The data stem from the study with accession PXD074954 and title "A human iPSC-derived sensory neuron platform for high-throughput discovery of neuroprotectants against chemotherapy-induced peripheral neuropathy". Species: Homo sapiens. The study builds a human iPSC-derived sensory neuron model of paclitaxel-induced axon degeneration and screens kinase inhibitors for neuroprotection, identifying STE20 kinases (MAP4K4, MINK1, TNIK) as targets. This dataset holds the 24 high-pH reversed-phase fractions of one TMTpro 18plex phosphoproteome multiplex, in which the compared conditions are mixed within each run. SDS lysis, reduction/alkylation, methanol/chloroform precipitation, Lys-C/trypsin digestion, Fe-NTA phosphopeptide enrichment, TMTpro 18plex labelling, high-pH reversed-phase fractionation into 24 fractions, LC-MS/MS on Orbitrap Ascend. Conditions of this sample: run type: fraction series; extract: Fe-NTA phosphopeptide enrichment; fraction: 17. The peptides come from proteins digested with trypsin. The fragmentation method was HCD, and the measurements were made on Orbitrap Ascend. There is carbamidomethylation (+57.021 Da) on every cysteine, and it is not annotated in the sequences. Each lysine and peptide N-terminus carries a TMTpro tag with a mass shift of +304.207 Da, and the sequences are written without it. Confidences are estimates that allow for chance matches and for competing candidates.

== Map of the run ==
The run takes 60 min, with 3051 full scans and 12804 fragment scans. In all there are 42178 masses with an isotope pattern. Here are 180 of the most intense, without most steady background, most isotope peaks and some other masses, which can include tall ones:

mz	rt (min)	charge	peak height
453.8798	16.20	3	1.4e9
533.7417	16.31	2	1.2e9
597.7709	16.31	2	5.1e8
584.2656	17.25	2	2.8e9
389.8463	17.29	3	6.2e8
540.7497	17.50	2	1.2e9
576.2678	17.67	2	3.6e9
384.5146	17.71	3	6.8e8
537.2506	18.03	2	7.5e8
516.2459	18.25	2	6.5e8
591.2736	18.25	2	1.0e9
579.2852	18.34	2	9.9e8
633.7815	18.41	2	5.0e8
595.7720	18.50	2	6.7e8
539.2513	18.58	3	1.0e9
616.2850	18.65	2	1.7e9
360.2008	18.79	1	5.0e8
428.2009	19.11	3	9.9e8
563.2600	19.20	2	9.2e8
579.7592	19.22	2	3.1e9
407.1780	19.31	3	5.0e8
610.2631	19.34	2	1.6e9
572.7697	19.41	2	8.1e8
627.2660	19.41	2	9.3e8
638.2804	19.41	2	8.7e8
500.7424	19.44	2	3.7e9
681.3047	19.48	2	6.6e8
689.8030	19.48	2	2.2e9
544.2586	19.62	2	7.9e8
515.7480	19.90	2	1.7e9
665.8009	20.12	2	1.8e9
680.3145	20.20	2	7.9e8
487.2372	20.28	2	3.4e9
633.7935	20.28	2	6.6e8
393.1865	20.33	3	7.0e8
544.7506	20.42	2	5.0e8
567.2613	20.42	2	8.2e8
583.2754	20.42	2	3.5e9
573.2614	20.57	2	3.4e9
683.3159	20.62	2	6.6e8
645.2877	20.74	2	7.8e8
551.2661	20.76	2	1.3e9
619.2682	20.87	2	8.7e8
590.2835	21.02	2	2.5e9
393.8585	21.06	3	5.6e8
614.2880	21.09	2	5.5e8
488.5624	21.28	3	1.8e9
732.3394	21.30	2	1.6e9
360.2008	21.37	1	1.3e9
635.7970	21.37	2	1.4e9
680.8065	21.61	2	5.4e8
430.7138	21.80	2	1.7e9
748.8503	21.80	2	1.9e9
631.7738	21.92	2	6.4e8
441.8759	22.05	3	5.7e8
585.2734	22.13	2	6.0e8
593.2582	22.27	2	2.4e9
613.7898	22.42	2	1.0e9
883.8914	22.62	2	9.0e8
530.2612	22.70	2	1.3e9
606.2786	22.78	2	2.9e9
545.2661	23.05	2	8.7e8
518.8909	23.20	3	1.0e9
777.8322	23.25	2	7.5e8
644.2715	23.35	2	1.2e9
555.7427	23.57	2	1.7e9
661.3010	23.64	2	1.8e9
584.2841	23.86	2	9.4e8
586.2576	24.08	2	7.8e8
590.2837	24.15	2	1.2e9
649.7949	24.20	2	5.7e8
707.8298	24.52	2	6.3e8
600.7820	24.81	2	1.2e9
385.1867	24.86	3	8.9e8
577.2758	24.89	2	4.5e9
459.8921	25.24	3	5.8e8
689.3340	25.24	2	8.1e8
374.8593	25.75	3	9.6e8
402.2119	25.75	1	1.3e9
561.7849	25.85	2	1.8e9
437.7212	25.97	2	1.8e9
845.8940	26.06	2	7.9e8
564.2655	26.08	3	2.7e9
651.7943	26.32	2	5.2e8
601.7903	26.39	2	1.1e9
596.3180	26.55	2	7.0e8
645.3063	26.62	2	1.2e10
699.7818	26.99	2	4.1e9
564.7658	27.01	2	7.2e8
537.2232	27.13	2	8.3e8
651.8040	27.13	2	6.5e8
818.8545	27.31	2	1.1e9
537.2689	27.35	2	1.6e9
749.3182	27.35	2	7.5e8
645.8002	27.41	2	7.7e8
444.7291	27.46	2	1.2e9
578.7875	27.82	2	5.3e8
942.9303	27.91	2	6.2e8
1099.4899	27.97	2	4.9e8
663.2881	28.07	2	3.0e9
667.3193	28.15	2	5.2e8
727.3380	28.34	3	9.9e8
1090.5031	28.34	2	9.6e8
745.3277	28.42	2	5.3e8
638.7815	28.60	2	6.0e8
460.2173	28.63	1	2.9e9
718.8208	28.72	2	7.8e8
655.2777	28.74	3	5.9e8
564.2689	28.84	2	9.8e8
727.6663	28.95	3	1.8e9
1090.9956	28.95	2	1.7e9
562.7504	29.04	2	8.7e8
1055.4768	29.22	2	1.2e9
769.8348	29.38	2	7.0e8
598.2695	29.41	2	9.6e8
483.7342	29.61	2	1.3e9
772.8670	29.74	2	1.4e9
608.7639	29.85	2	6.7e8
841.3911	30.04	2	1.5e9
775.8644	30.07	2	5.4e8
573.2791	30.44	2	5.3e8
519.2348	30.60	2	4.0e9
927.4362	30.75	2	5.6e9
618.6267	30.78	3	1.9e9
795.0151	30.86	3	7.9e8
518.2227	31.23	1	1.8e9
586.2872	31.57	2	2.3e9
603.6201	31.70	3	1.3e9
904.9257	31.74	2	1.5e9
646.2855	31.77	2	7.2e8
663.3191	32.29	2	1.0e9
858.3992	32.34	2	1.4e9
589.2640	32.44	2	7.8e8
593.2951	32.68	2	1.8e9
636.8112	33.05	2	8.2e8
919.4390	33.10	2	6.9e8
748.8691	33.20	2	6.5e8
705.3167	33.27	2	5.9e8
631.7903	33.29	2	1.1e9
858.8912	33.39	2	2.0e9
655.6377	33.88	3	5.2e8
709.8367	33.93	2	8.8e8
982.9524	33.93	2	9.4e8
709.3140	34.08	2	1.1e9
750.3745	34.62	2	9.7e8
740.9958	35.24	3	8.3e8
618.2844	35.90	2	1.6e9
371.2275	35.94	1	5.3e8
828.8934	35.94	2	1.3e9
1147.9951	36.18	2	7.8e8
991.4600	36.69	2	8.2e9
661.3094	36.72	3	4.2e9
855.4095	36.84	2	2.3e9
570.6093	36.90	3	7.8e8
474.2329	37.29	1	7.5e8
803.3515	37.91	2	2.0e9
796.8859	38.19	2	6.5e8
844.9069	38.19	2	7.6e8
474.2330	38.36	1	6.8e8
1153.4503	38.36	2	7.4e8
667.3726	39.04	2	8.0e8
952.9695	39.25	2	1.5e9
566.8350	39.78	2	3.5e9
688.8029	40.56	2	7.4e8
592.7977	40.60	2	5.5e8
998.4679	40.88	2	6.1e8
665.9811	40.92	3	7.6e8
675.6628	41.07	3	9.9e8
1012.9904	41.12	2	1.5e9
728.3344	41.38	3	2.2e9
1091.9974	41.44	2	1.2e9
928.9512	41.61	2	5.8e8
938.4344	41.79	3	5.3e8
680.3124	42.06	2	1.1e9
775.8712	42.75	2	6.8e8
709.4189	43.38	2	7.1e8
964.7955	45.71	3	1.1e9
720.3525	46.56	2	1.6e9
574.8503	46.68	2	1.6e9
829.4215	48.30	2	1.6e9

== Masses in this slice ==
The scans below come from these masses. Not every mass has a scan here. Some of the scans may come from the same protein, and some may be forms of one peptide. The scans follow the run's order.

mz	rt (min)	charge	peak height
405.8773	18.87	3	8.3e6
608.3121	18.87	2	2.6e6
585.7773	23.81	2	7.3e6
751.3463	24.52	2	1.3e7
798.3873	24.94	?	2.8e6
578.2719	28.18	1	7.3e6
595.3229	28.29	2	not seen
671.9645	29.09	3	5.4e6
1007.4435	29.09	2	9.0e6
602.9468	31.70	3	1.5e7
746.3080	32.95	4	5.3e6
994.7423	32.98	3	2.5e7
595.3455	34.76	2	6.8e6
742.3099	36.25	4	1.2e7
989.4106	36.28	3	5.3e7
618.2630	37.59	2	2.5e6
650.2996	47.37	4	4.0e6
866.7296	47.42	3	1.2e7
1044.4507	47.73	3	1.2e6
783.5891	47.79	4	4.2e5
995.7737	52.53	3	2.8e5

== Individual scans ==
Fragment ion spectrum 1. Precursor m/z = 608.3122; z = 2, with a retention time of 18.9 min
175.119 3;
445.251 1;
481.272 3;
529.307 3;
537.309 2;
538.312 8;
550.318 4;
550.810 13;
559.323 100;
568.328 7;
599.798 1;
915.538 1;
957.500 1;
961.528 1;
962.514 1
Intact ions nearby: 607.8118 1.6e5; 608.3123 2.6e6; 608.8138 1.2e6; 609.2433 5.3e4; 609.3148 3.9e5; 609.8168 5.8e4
Peak identities:
175.119  y(1)+
445.251  y(4)+
559.323  prec-H3PO4++
599.798  prec-NH3++
Proposed sequence: T(+79.97)REGNVR (probable, 90%)

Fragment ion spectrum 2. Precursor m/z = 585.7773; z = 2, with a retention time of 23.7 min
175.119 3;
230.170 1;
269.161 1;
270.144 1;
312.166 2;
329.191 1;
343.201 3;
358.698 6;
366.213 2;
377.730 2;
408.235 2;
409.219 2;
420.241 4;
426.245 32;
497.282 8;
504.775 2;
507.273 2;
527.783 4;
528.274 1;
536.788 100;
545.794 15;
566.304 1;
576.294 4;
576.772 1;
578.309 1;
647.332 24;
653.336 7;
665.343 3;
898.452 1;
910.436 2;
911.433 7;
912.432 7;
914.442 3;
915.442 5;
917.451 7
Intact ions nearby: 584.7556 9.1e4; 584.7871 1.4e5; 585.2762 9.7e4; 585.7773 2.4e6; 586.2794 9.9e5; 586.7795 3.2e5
Peak identities:
175.119  y(1)+
329.191  y(3)+
426.245  y(4)+
420.241  b(1)+
507.273  b(2)+
578.309  b(3)+
312.166  y(3)-NH3+
408.235  y(4)-H2O+
409.219  y(4)-NH3+
566.304  y(6)-H3PO4+
653.336  y(7)-H3PO4+
647.332  b(4)-H3PO4+
898.452  b(7)-H3PO4+
536.788  prec-H3PO4++
576.772  prec-H2O++
Proposed sequence: DSAS(+79.97)PPGR (secure, 99%)

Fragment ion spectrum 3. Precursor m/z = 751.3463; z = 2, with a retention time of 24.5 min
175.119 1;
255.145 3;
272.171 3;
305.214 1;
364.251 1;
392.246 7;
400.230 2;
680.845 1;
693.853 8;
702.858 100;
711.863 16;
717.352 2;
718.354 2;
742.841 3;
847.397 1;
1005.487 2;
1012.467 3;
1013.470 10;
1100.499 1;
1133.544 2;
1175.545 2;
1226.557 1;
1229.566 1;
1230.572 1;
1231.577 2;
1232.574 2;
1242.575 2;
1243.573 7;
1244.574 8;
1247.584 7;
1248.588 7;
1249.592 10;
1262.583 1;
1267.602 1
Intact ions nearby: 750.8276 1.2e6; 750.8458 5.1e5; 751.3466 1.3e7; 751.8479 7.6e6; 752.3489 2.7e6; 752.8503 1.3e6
Peak identities:
175.119  y(1)+
272.171  y(2)+
400.230  y(3)+
717.352  y(6)+
392.246  b(1)+
255.145  y(2)-NH3+
1012.467  y(9)-H3PO4+
364.251  a(1)+
305.214  whole tag
Proposed sequence: SPS(+79.97)ETSEQPR (favoured, 75%); alternatively S(+79.97)PSETSEQPR (outside chance, 5%)
The fragments leave the site open.

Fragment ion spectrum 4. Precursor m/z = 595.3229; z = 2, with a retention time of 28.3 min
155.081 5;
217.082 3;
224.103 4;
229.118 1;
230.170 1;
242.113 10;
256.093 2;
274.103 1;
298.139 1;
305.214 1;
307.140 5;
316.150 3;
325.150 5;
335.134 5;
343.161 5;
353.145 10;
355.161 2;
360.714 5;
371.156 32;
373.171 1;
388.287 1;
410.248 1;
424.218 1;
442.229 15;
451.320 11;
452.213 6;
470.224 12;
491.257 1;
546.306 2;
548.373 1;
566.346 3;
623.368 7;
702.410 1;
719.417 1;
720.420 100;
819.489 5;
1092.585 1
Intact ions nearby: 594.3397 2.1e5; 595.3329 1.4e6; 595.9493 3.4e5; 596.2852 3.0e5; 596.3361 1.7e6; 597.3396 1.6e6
Peak identities: nothing assigned
Proposed sequence: no peptide assigned

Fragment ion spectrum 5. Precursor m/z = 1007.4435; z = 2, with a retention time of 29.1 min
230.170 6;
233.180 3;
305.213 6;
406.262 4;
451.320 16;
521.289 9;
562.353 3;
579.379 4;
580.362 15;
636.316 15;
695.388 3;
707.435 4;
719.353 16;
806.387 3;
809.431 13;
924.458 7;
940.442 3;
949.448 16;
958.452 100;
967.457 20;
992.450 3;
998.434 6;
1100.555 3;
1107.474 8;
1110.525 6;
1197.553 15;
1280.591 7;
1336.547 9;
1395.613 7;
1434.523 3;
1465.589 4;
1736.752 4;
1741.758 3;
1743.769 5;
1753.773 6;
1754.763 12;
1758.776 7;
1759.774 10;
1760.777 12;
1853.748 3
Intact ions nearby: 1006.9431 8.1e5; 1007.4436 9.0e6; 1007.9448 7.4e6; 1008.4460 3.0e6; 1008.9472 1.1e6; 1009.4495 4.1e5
Peak identities:
451.320  y(1)+
580.362  y(2)+
695.388  y(3)+
809.431  y(4)+
924.458  y(5)+
1110.525  y(7)+
1197.553  y(8)+
406.262  b(1)+
521.289  b(2)+
636.316  b(3)+
1434.523  b(10)+
562.353  y(2)-H2O+
1280.591  y(9)-H3PO4+
1395.613  y(10)-H3PO4+
719.353  b(4)-H3PO4+
806.387  b(5)-H3PO4+
992.450  b(7)-H3PO4+
1107.474  b(8)-H3PO4+
1336.547  b(10)-H3PO4+
1465.589  b(11)-H3PO4+
958.452  prec-H3PO4++
998.434  prec-H2O++
305.213  whole tag
Proposed sequence: TDDT(+79.97)SGEDNDEK (probable, 85%); alternatively TDDTS(+79.97)GEDNDEK (outside chance, 10%)
The fragments leave the site open.

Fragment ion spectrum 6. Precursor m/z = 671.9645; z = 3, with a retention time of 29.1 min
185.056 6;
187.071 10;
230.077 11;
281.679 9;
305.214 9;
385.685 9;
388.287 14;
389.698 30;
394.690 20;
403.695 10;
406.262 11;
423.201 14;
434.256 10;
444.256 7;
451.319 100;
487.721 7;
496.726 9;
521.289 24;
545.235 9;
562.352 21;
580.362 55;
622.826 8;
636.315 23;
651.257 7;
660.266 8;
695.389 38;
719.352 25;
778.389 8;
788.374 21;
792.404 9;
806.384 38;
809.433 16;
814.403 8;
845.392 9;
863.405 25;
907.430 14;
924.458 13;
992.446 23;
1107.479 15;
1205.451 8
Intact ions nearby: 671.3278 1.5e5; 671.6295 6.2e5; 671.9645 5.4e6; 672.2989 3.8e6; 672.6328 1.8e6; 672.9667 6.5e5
The same neutral mass as scan 5, at another charge and at about the same time. The peaks in common include scan 5's b(1)+, b(2)+, b(3)+, y(1)+, y(2)+, y(3)+, y(4)+ and y(5)+.
Peak identities:
451.319  y(1)+
580.362  y(2)+
695.389  y(3)+
809.433  y(4)+
924.458  y(5)+
406.262  b(1)+
521.289  b(2)+
636.315  b(3)+
1205.451  b(8)+
562.352  y(2)-H2O+
281.679  y(2)-H2O++
792.404  y(4)-NH3+
907.430  y(5)-NH3+
719.352  b(4)-H3PO4+
806.384  b(5)-H3PO4+
863.405  b(6)-H3PO4+
992.446  b(7)-H3PO4+
1107.479  b(8)-H3PO4+
187.071  internal GE
230.077  internal DN
305.214  whole tag
Proposed sequence: TDDT(+79.97)SGEDNDEK (uncertain, 60%); alternatively TDDTS(+79.97)GEDNDEK (outside chance, 35%)
The fragments leave the site open.

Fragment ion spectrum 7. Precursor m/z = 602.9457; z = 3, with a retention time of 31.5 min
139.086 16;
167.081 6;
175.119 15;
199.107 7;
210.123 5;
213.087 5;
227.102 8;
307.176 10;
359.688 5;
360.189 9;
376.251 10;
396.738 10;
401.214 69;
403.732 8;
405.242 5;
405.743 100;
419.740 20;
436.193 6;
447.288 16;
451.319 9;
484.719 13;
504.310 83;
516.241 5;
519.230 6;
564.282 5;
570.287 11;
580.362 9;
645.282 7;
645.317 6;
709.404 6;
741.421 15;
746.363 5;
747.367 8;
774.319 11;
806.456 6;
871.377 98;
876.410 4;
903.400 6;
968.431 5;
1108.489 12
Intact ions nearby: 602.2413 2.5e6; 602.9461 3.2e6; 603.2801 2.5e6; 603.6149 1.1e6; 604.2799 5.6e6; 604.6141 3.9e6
Peak identities:
175.119  y(1)+
401.214  y(3)+
516.241  y(4)+
645.282  y(5)+
774.319  y(6)+
871.377  y(7)+
436.193  y(7)++
968.431  y(8)+
484.719  y(8)++
376.251  b(1)+
447.288  b(2)+
504.310  b(3)+
519.230  y(9)-H3PO4++
1108.489  y(10)-H3PO4+
741.421  b(6)-H3PO4+
570.287  prec-H3PO4+++
199.107  internal PE-CO
213.087  internal DP
227.102  internal PE
Proposed sequence: AAGPAS(+79.97)PPEEDPER (secure, 99%)

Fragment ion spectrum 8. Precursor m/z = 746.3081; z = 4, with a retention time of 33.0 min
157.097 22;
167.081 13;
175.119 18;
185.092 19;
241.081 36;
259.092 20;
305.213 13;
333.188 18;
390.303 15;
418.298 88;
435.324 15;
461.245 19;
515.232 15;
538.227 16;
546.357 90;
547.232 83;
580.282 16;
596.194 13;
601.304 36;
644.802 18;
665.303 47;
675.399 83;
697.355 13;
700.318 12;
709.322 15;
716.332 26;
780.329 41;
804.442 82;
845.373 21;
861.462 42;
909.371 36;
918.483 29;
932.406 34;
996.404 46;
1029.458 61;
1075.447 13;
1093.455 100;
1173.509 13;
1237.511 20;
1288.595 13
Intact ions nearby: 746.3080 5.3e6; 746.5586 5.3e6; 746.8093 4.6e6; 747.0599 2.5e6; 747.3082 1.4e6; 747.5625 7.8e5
Peak identities:
175.119  y(1)+
333.188  y(3)+
461.245  y(4)+
665.303  y(6)+
780.329  y(7)+
909.371  y(8)+
996.404  y(9)+
1093.455  y(10)+
547.232  y(10)++
1237.511  y(12)+
418.298  b(1)+
546.357  b(2)+
675.399  b(3)+
804.442  b(4)+
861.462  b(5)+
918.483  b(6)+
601.304  y(6)-CH4SO+
716.332  y(7)-CH4SO+
845.373  y(8)-CH4SO+
932.406  y(9)-CH4SO+
1029.458  y(10)-CH4SO+
1075.447  y(10)-H2O+
515.232  y(10)-CH4SO++
538.227  y(10)-H2O++
1173.509  y(12)-CH4SO+
1288.595  b(10)-H3PO4+
390.303  a(1)+
157.097  internal SP-CO
167.081  internal SP-H2O
185.092  internal SP
241.081  internal EE-H2O
259.092  internal EE
305.213  whole tag
Proposed sequence: LQEEGGGS(+79.97)DEEETGSPSEDGM(+15.99)QSAR (secure, 99%)

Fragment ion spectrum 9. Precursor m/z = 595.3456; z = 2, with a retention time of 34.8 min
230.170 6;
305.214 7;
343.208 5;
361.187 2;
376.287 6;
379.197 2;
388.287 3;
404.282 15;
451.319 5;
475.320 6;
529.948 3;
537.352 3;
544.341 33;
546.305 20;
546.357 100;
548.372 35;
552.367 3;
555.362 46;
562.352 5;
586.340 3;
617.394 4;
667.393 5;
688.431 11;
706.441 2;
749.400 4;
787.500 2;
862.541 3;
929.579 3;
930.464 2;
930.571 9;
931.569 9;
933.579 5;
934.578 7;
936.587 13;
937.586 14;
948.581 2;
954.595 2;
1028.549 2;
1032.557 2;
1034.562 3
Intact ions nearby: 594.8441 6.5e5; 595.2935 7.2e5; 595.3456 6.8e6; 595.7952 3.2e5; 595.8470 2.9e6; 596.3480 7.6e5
Peak identities: nothing assigned
Proposed sequence: no confident match

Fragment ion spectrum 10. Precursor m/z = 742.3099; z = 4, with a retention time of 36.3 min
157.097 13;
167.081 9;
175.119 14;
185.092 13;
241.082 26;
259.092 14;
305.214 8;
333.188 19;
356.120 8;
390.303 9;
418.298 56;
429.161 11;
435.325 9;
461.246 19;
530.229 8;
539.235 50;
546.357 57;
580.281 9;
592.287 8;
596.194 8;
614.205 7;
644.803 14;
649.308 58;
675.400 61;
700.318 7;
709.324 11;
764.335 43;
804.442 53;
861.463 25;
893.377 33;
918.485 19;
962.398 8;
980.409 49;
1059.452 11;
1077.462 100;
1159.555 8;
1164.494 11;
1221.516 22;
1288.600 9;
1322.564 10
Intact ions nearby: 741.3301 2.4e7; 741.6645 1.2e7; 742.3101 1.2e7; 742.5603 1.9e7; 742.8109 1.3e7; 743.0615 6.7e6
Against scan 8, this peptide measures about 15.99 Da lighter. Recurring here: that scan's b(2)+, b(3)+, b(4)+, b(5)+, b(6)+, y(1)+, y(3)+ and y(4)+. Moved by the same mass: scan 8's y(6)+ to 649.308, y(7)+ to 764.335, y(8)+ to 893.377, y(9)+ to 980.409, y(10)+ to 1077.462.
Peak identities:
175.119  y(1)+
333.188  y(3)+
461.246  y(4)+
592.287  y(5)+
649.308  y(6)+
764.335  y(7)+
893.377  y(8)+
980.409  y(9)+
1077.462  y(10)+
539.235  y(10)++
1164.494  y(11)+
1221.516  y(12)+
1322.564  y(13)+
418.298  b(1)+
546.357  b(2)+
675.400  b(3)+
804.442  b(4)+
861.463  b(5)+
918.485  b(6)+
962.398  y(9)-H2O+
1059.452  y(10)-H2O+
530.229  y(10)-H2O++
1159.555  b(9)-H3PO4+
1288.600  b(10)-H3PO4+
390.303  a(1)+
157.097  internal SP-CO
167.081  internal SP-H2O
185.092  internal SP
241.082  internal EE-H2O
259.092  internal EE
429.161  internal PSED
305.214  whole tag
Proposed sequence: LQEEGGGS(+79.97)DEEETGSPSEDGMQSAR (secure, 99%)

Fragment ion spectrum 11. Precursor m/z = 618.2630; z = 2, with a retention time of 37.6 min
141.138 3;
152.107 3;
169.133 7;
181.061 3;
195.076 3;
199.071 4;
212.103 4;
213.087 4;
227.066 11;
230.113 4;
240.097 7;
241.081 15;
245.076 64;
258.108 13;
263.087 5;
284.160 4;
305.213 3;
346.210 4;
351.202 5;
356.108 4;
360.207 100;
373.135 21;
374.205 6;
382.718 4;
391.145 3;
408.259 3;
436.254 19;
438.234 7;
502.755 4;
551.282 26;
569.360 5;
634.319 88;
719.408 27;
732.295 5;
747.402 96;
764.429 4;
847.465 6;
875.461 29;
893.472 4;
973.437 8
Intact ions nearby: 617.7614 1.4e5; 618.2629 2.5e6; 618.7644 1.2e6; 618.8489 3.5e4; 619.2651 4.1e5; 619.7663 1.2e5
Peak identities:
263.087  y(2)+
391.145  y(3)+
436.254  b(1)+
551.282  b(2)+
732.295  b(3)+
973.437  b(5)+
245.076  y(2)-H2O+
373.135  y(3)-H2O+
634.319  b(3)-H3PO4+
747.402  b(4)-H3PO4+
875.461  b(5)-H3PO4+
408.259  a(1)+
230.113  internal QE-CO
240.097  internal QE-H2O
258.108  internal QE
305.213  whole tag
Proposed sequence: MDT(+79.97)IQED (secure, 99%)

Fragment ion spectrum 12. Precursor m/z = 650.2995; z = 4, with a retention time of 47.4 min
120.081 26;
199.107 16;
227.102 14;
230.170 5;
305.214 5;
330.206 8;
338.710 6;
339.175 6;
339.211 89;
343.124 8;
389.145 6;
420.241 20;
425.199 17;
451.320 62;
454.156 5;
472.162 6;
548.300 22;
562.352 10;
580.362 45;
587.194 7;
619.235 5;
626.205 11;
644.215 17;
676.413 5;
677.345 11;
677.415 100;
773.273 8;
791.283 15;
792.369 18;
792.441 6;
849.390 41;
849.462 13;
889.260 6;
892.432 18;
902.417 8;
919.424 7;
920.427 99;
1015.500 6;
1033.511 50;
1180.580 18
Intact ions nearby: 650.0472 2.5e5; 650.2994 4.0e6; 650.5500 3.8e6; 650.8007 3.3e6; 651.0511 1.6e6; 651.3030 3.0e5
Peak identities:
451.320  y(1)+
580.362  y(2)+
677.415  y(3)+
339.211  y(3)++
792.441  y(4)+
849.462  y(5)+
420.241  b(1)+
548.300  b(2)+
677.345  b(3)+
792.369  b(4)+
849.390  b(5)+
920.427  b(6)+
1033.511  b(7)+
1180.580  b(8)+
562.352  y(2)-H2O+
330.206  y(3)-H2O++
902.417  b(6)-H2O+
1015.500  b(7)-H2O+
892.432  a(6)+
199.107  internal PE-CO
227.102  internal PE
120.081  immonium F
305.214  whole tag
Proposed sequence: DQEDGALFGS(+79.97)DTEGDPEK (favoured, 65%); alternatively DQEDGALFGSDT(+79.97)EGDPEK (outside chance, 35%)
The fragments leave the site open.

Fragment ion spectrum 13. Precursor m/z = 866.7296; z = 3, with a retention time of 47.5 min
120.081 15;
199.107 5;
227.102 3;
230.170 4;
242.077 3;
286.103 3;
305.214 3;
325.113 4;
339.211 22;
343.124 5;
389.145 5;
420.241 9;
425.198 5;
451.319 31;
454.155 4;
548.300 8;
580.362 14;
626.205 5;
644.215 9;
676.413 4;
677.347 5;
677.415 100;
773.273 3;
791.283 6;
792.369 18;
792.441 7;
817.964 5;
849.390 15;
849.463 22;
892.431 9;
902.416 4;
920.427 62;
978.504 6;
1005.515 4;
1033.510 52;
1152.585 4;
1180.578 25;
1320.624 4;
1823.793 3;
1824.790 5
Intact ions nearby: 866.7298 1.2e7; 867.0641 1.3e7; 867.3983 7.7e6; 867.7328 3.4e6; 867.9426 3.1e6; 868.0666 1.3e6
Peak identities:
451.319  y(1)+
580.362  y(2)+
677.415  y(3)+
339.211  y(3)++
792.441  y(4)+
849.463  y(5)+
978.504  y(6)+
420.241  b(1)+
548.300  b(2)+
677.347  b(3)+
792.369  b(4)+
849.390  b(5)+
920.427  b(6)+
1033.510  b(7)+
1180.578  b(8)+
1320.624  y(10)-H3PO4+
902.416  b(6)-H2O+
1823.793  b(15)-H3PO4+
892.431  a(6)+
1005.515  a(7)+
1152.585  a(8)+
199.107  internal PE-CO
227.102  internal PE
120.081  immonium F
305.214  whole tag
1824.790  b(15)-H3PO4+ M+1
Proposed sequence: DQEDGALFGS(+79.97)DTEGDPEK (favoured, 75%); alternatively DQEDGALFGSDT(+79.97)EGDPEK (outside chance, 20%)
The fragments leave the site open.

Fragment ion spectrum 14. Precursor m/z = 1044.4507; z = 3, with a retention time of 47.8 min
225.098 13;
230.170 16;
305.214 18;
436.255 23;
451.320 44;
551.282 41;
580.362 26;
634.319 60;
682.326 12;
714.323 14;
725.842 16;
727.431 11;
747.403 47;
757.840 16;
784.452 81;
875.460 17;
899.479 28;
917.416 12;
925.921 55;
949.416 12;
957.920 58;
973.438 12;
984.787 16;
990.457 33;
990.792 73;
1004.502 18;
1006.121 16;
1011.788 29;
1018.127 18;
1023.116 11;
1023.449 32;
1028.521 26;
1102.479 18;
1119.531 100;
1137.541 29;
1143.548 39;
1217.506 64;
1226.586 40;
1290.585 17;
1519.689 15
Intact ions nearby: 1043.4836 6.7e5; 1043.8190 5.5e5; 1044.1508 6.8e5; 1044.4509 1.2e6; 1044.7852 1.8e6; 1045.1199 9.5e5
Compared with scan 11, this peptide measures about 1895.82 Da heavier. Recurring here: that scan's b(1)+, b(2)+ and b(5)+.
Peak identities:
451.320  y(1)+
580.362  y(2)+
727.431  y(3)+
784.452  y(4)+
899.479  y(5)+
1028.521  y(6)+
1143.548  y(7)+
1290.585  y(8)+
714.323  y(9)++
757.840  y(10)++
957.920  y(14)++
436.255  b(1)+
551.282  b(2)+
973.438  b(5)+
1102.479  b(6)+
1217.506  b(7)+
1226.586  y(8)-CH4SO+
682.326  y(9)-CH4SO++
725.842  y(10)-CH4SO++
925.921  y(14)-CH4SO++
949.416  y(14)-NH3++
634.319  b(3)-H3PO4+
747.403  b(4)-H3PO4+
875.460  b(5)-H3PO4+
1004.502  b(6)-H3PO4+
1119.531  b(7)-H3PO4+
1519.689  b(11)-H3PO4+
1011.788  prec-H3PO4+++
1023.116  prec-CH4SO+++
225.098  internal SH
305.214  whole tag
1023.449  prec-CH4SO+++ M+1
Proposed sequence: MDT(+79.97)IQEDPSTDSHM(+15.99)DEDGFEK (secure, 99%)

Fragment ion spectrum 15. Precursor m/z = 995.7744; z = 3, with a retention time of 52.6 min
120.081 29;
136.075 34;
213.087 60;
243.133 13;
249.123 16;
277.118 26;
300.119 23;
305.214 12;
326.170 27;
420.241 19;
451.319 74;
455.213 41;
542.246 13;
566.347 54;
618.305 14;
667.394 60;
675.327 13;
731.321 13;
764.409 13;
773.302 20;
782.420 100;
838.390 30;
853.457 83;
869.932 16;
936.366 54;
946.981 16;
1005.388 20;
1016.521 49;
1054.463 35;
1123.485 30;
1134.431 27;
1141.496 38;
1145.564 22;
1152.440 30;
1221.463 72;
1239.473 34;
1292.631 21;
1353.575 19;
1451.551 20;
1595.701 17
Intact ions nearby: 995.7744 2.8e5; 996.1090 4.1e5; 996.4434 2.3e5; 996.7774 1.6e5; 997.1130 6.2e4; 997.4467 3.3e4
Peak identities:
451.319  y(1)+
566.347  y(2)+
667.394  y(3)+
782.420  y(4)+
853.457  y(5)+
1016.521  y(6)+
1145.564  y(7)+
1292.631  y(8)+
420.241  b(1)+
773.302  b(4)+
936.366  b(5)+
1152.440  b(7)+
1239.473  b(8)+
1451.551  b(10)+
764.409  y(4)-H2O+
618.305  b(3)-H3PO4+
675.327  b(4)-H3PO4+
838.390  b(5)-H3PO4+
1005.388  b(6)-H2O+
1054.463  b(7)-H3PO4+
1134.431  b(7)-H2O+
1141.496  b(8)-H3PO4+
1221.463  b(8)-H2O+
1353.575  b(10)-H3PO4+
1595.701  b(12)-H3PO4+
213.087  internal PD
243.133  internal LE
249.123  internal EF-CO
277.118  internal EF
300.119  internal SPD
326.170  internal PDL
455.213  internal PDLE
731.321  internal PDLEFE
120.081  immonium F
136.075  immonium Y
305.214  whole tag
Proposed sequence: DS(+79.97)EGYSESPDLEFEYADTDK (secure, 99%)

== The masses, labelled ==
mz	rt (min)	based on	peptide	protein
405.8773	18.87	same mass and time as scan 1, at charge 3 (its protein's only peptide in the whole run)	T(+79.97)REGNVR	GNB2 (or a close relative) (rests on one peptide)
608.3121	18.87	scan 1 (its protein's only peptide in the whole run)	T(+79.97)REGNVR	GNB2 (or a close relative) (rests on one peptide)
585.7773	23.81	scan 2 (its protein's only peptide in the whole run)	DSAS(+79.97)PPGR	COG5 (rests on one peptide)
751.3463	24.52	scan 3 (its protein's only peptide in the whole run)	SPS(+79.97)ETSEQPR (site uncertain)	PIP5K1C (rests on one peptide)
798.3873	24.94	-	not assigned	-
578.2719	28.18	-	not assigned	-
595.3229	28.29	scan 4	not assigned	-
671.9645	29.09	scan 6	TDDT(+79.97)SGEDNDEK (site uncertain)	NCOR2
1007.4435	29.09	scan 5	TDDT(+79.97)SGEDNDEK (site uncertain)	NCOR2
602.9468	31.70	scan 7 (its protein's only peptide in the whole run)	AAGPAS(+79.97)PPEEDPER	ZNF512B (rests on one peptide)
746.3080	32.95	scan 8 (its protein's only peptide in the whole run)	LQEEGGGS(+79.97)DEEETGSPSEDGM(+15.99)QSAR	PWP1 (rests on one peptide)
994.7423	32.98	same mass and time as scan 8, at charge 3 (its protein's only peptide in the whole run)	LQEEGGGS(+79.97)DEEETGSPSEDGM(+15.99)QSAR	PWP1 (rests on one peptide)
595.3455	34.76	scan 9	not assigned	-
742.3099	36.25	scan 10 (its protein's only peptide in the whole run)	LQEEGGGS(+79.97)DEEETGSPSEDGMQSAR	PWP1 (rests on one peptide)
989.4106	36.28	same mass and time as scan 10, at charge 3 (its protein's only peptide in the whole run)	LQEEGGGS(+79.97)DEEETGSPSEDGMQSAR	PWP1 (rests on one peptide)
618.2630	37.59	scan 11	MDT(+79.97)IQED	ADAM17
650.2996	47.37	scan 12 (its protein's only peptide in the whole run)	DQEDGALFGS(+79.97)DTEGDPEK (site uncertain)	IRX1 (rests on one peptide)
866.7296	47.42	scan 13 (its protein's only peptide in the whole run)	DQEDGALFGS(+79.97)DTEGDPEK (site uncertain)	IRX1 (rests on one peptide)
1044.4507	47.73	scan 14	MDT(+79.97)IQEDPSTDSHM(+15.99)DEDGFEK	ADAM17
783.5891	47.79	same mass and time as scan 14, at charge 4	MDT(+79.97)IQEDPSTDSHM(+15.99)DEDGFEK	ADAM17
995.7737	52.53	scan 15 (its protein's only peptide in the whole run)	DS(+79.97)EGYSESPDLEFEYADTDK	STRIP1 (rests on one peptide)

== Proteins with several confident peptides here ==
- Scans 11 and 14: 2 peptides of Disintegrin and metalloproteinase domain-containing protein 17 (ADAM17, P78536). These scans cover residues 759-779 of its 824 residues.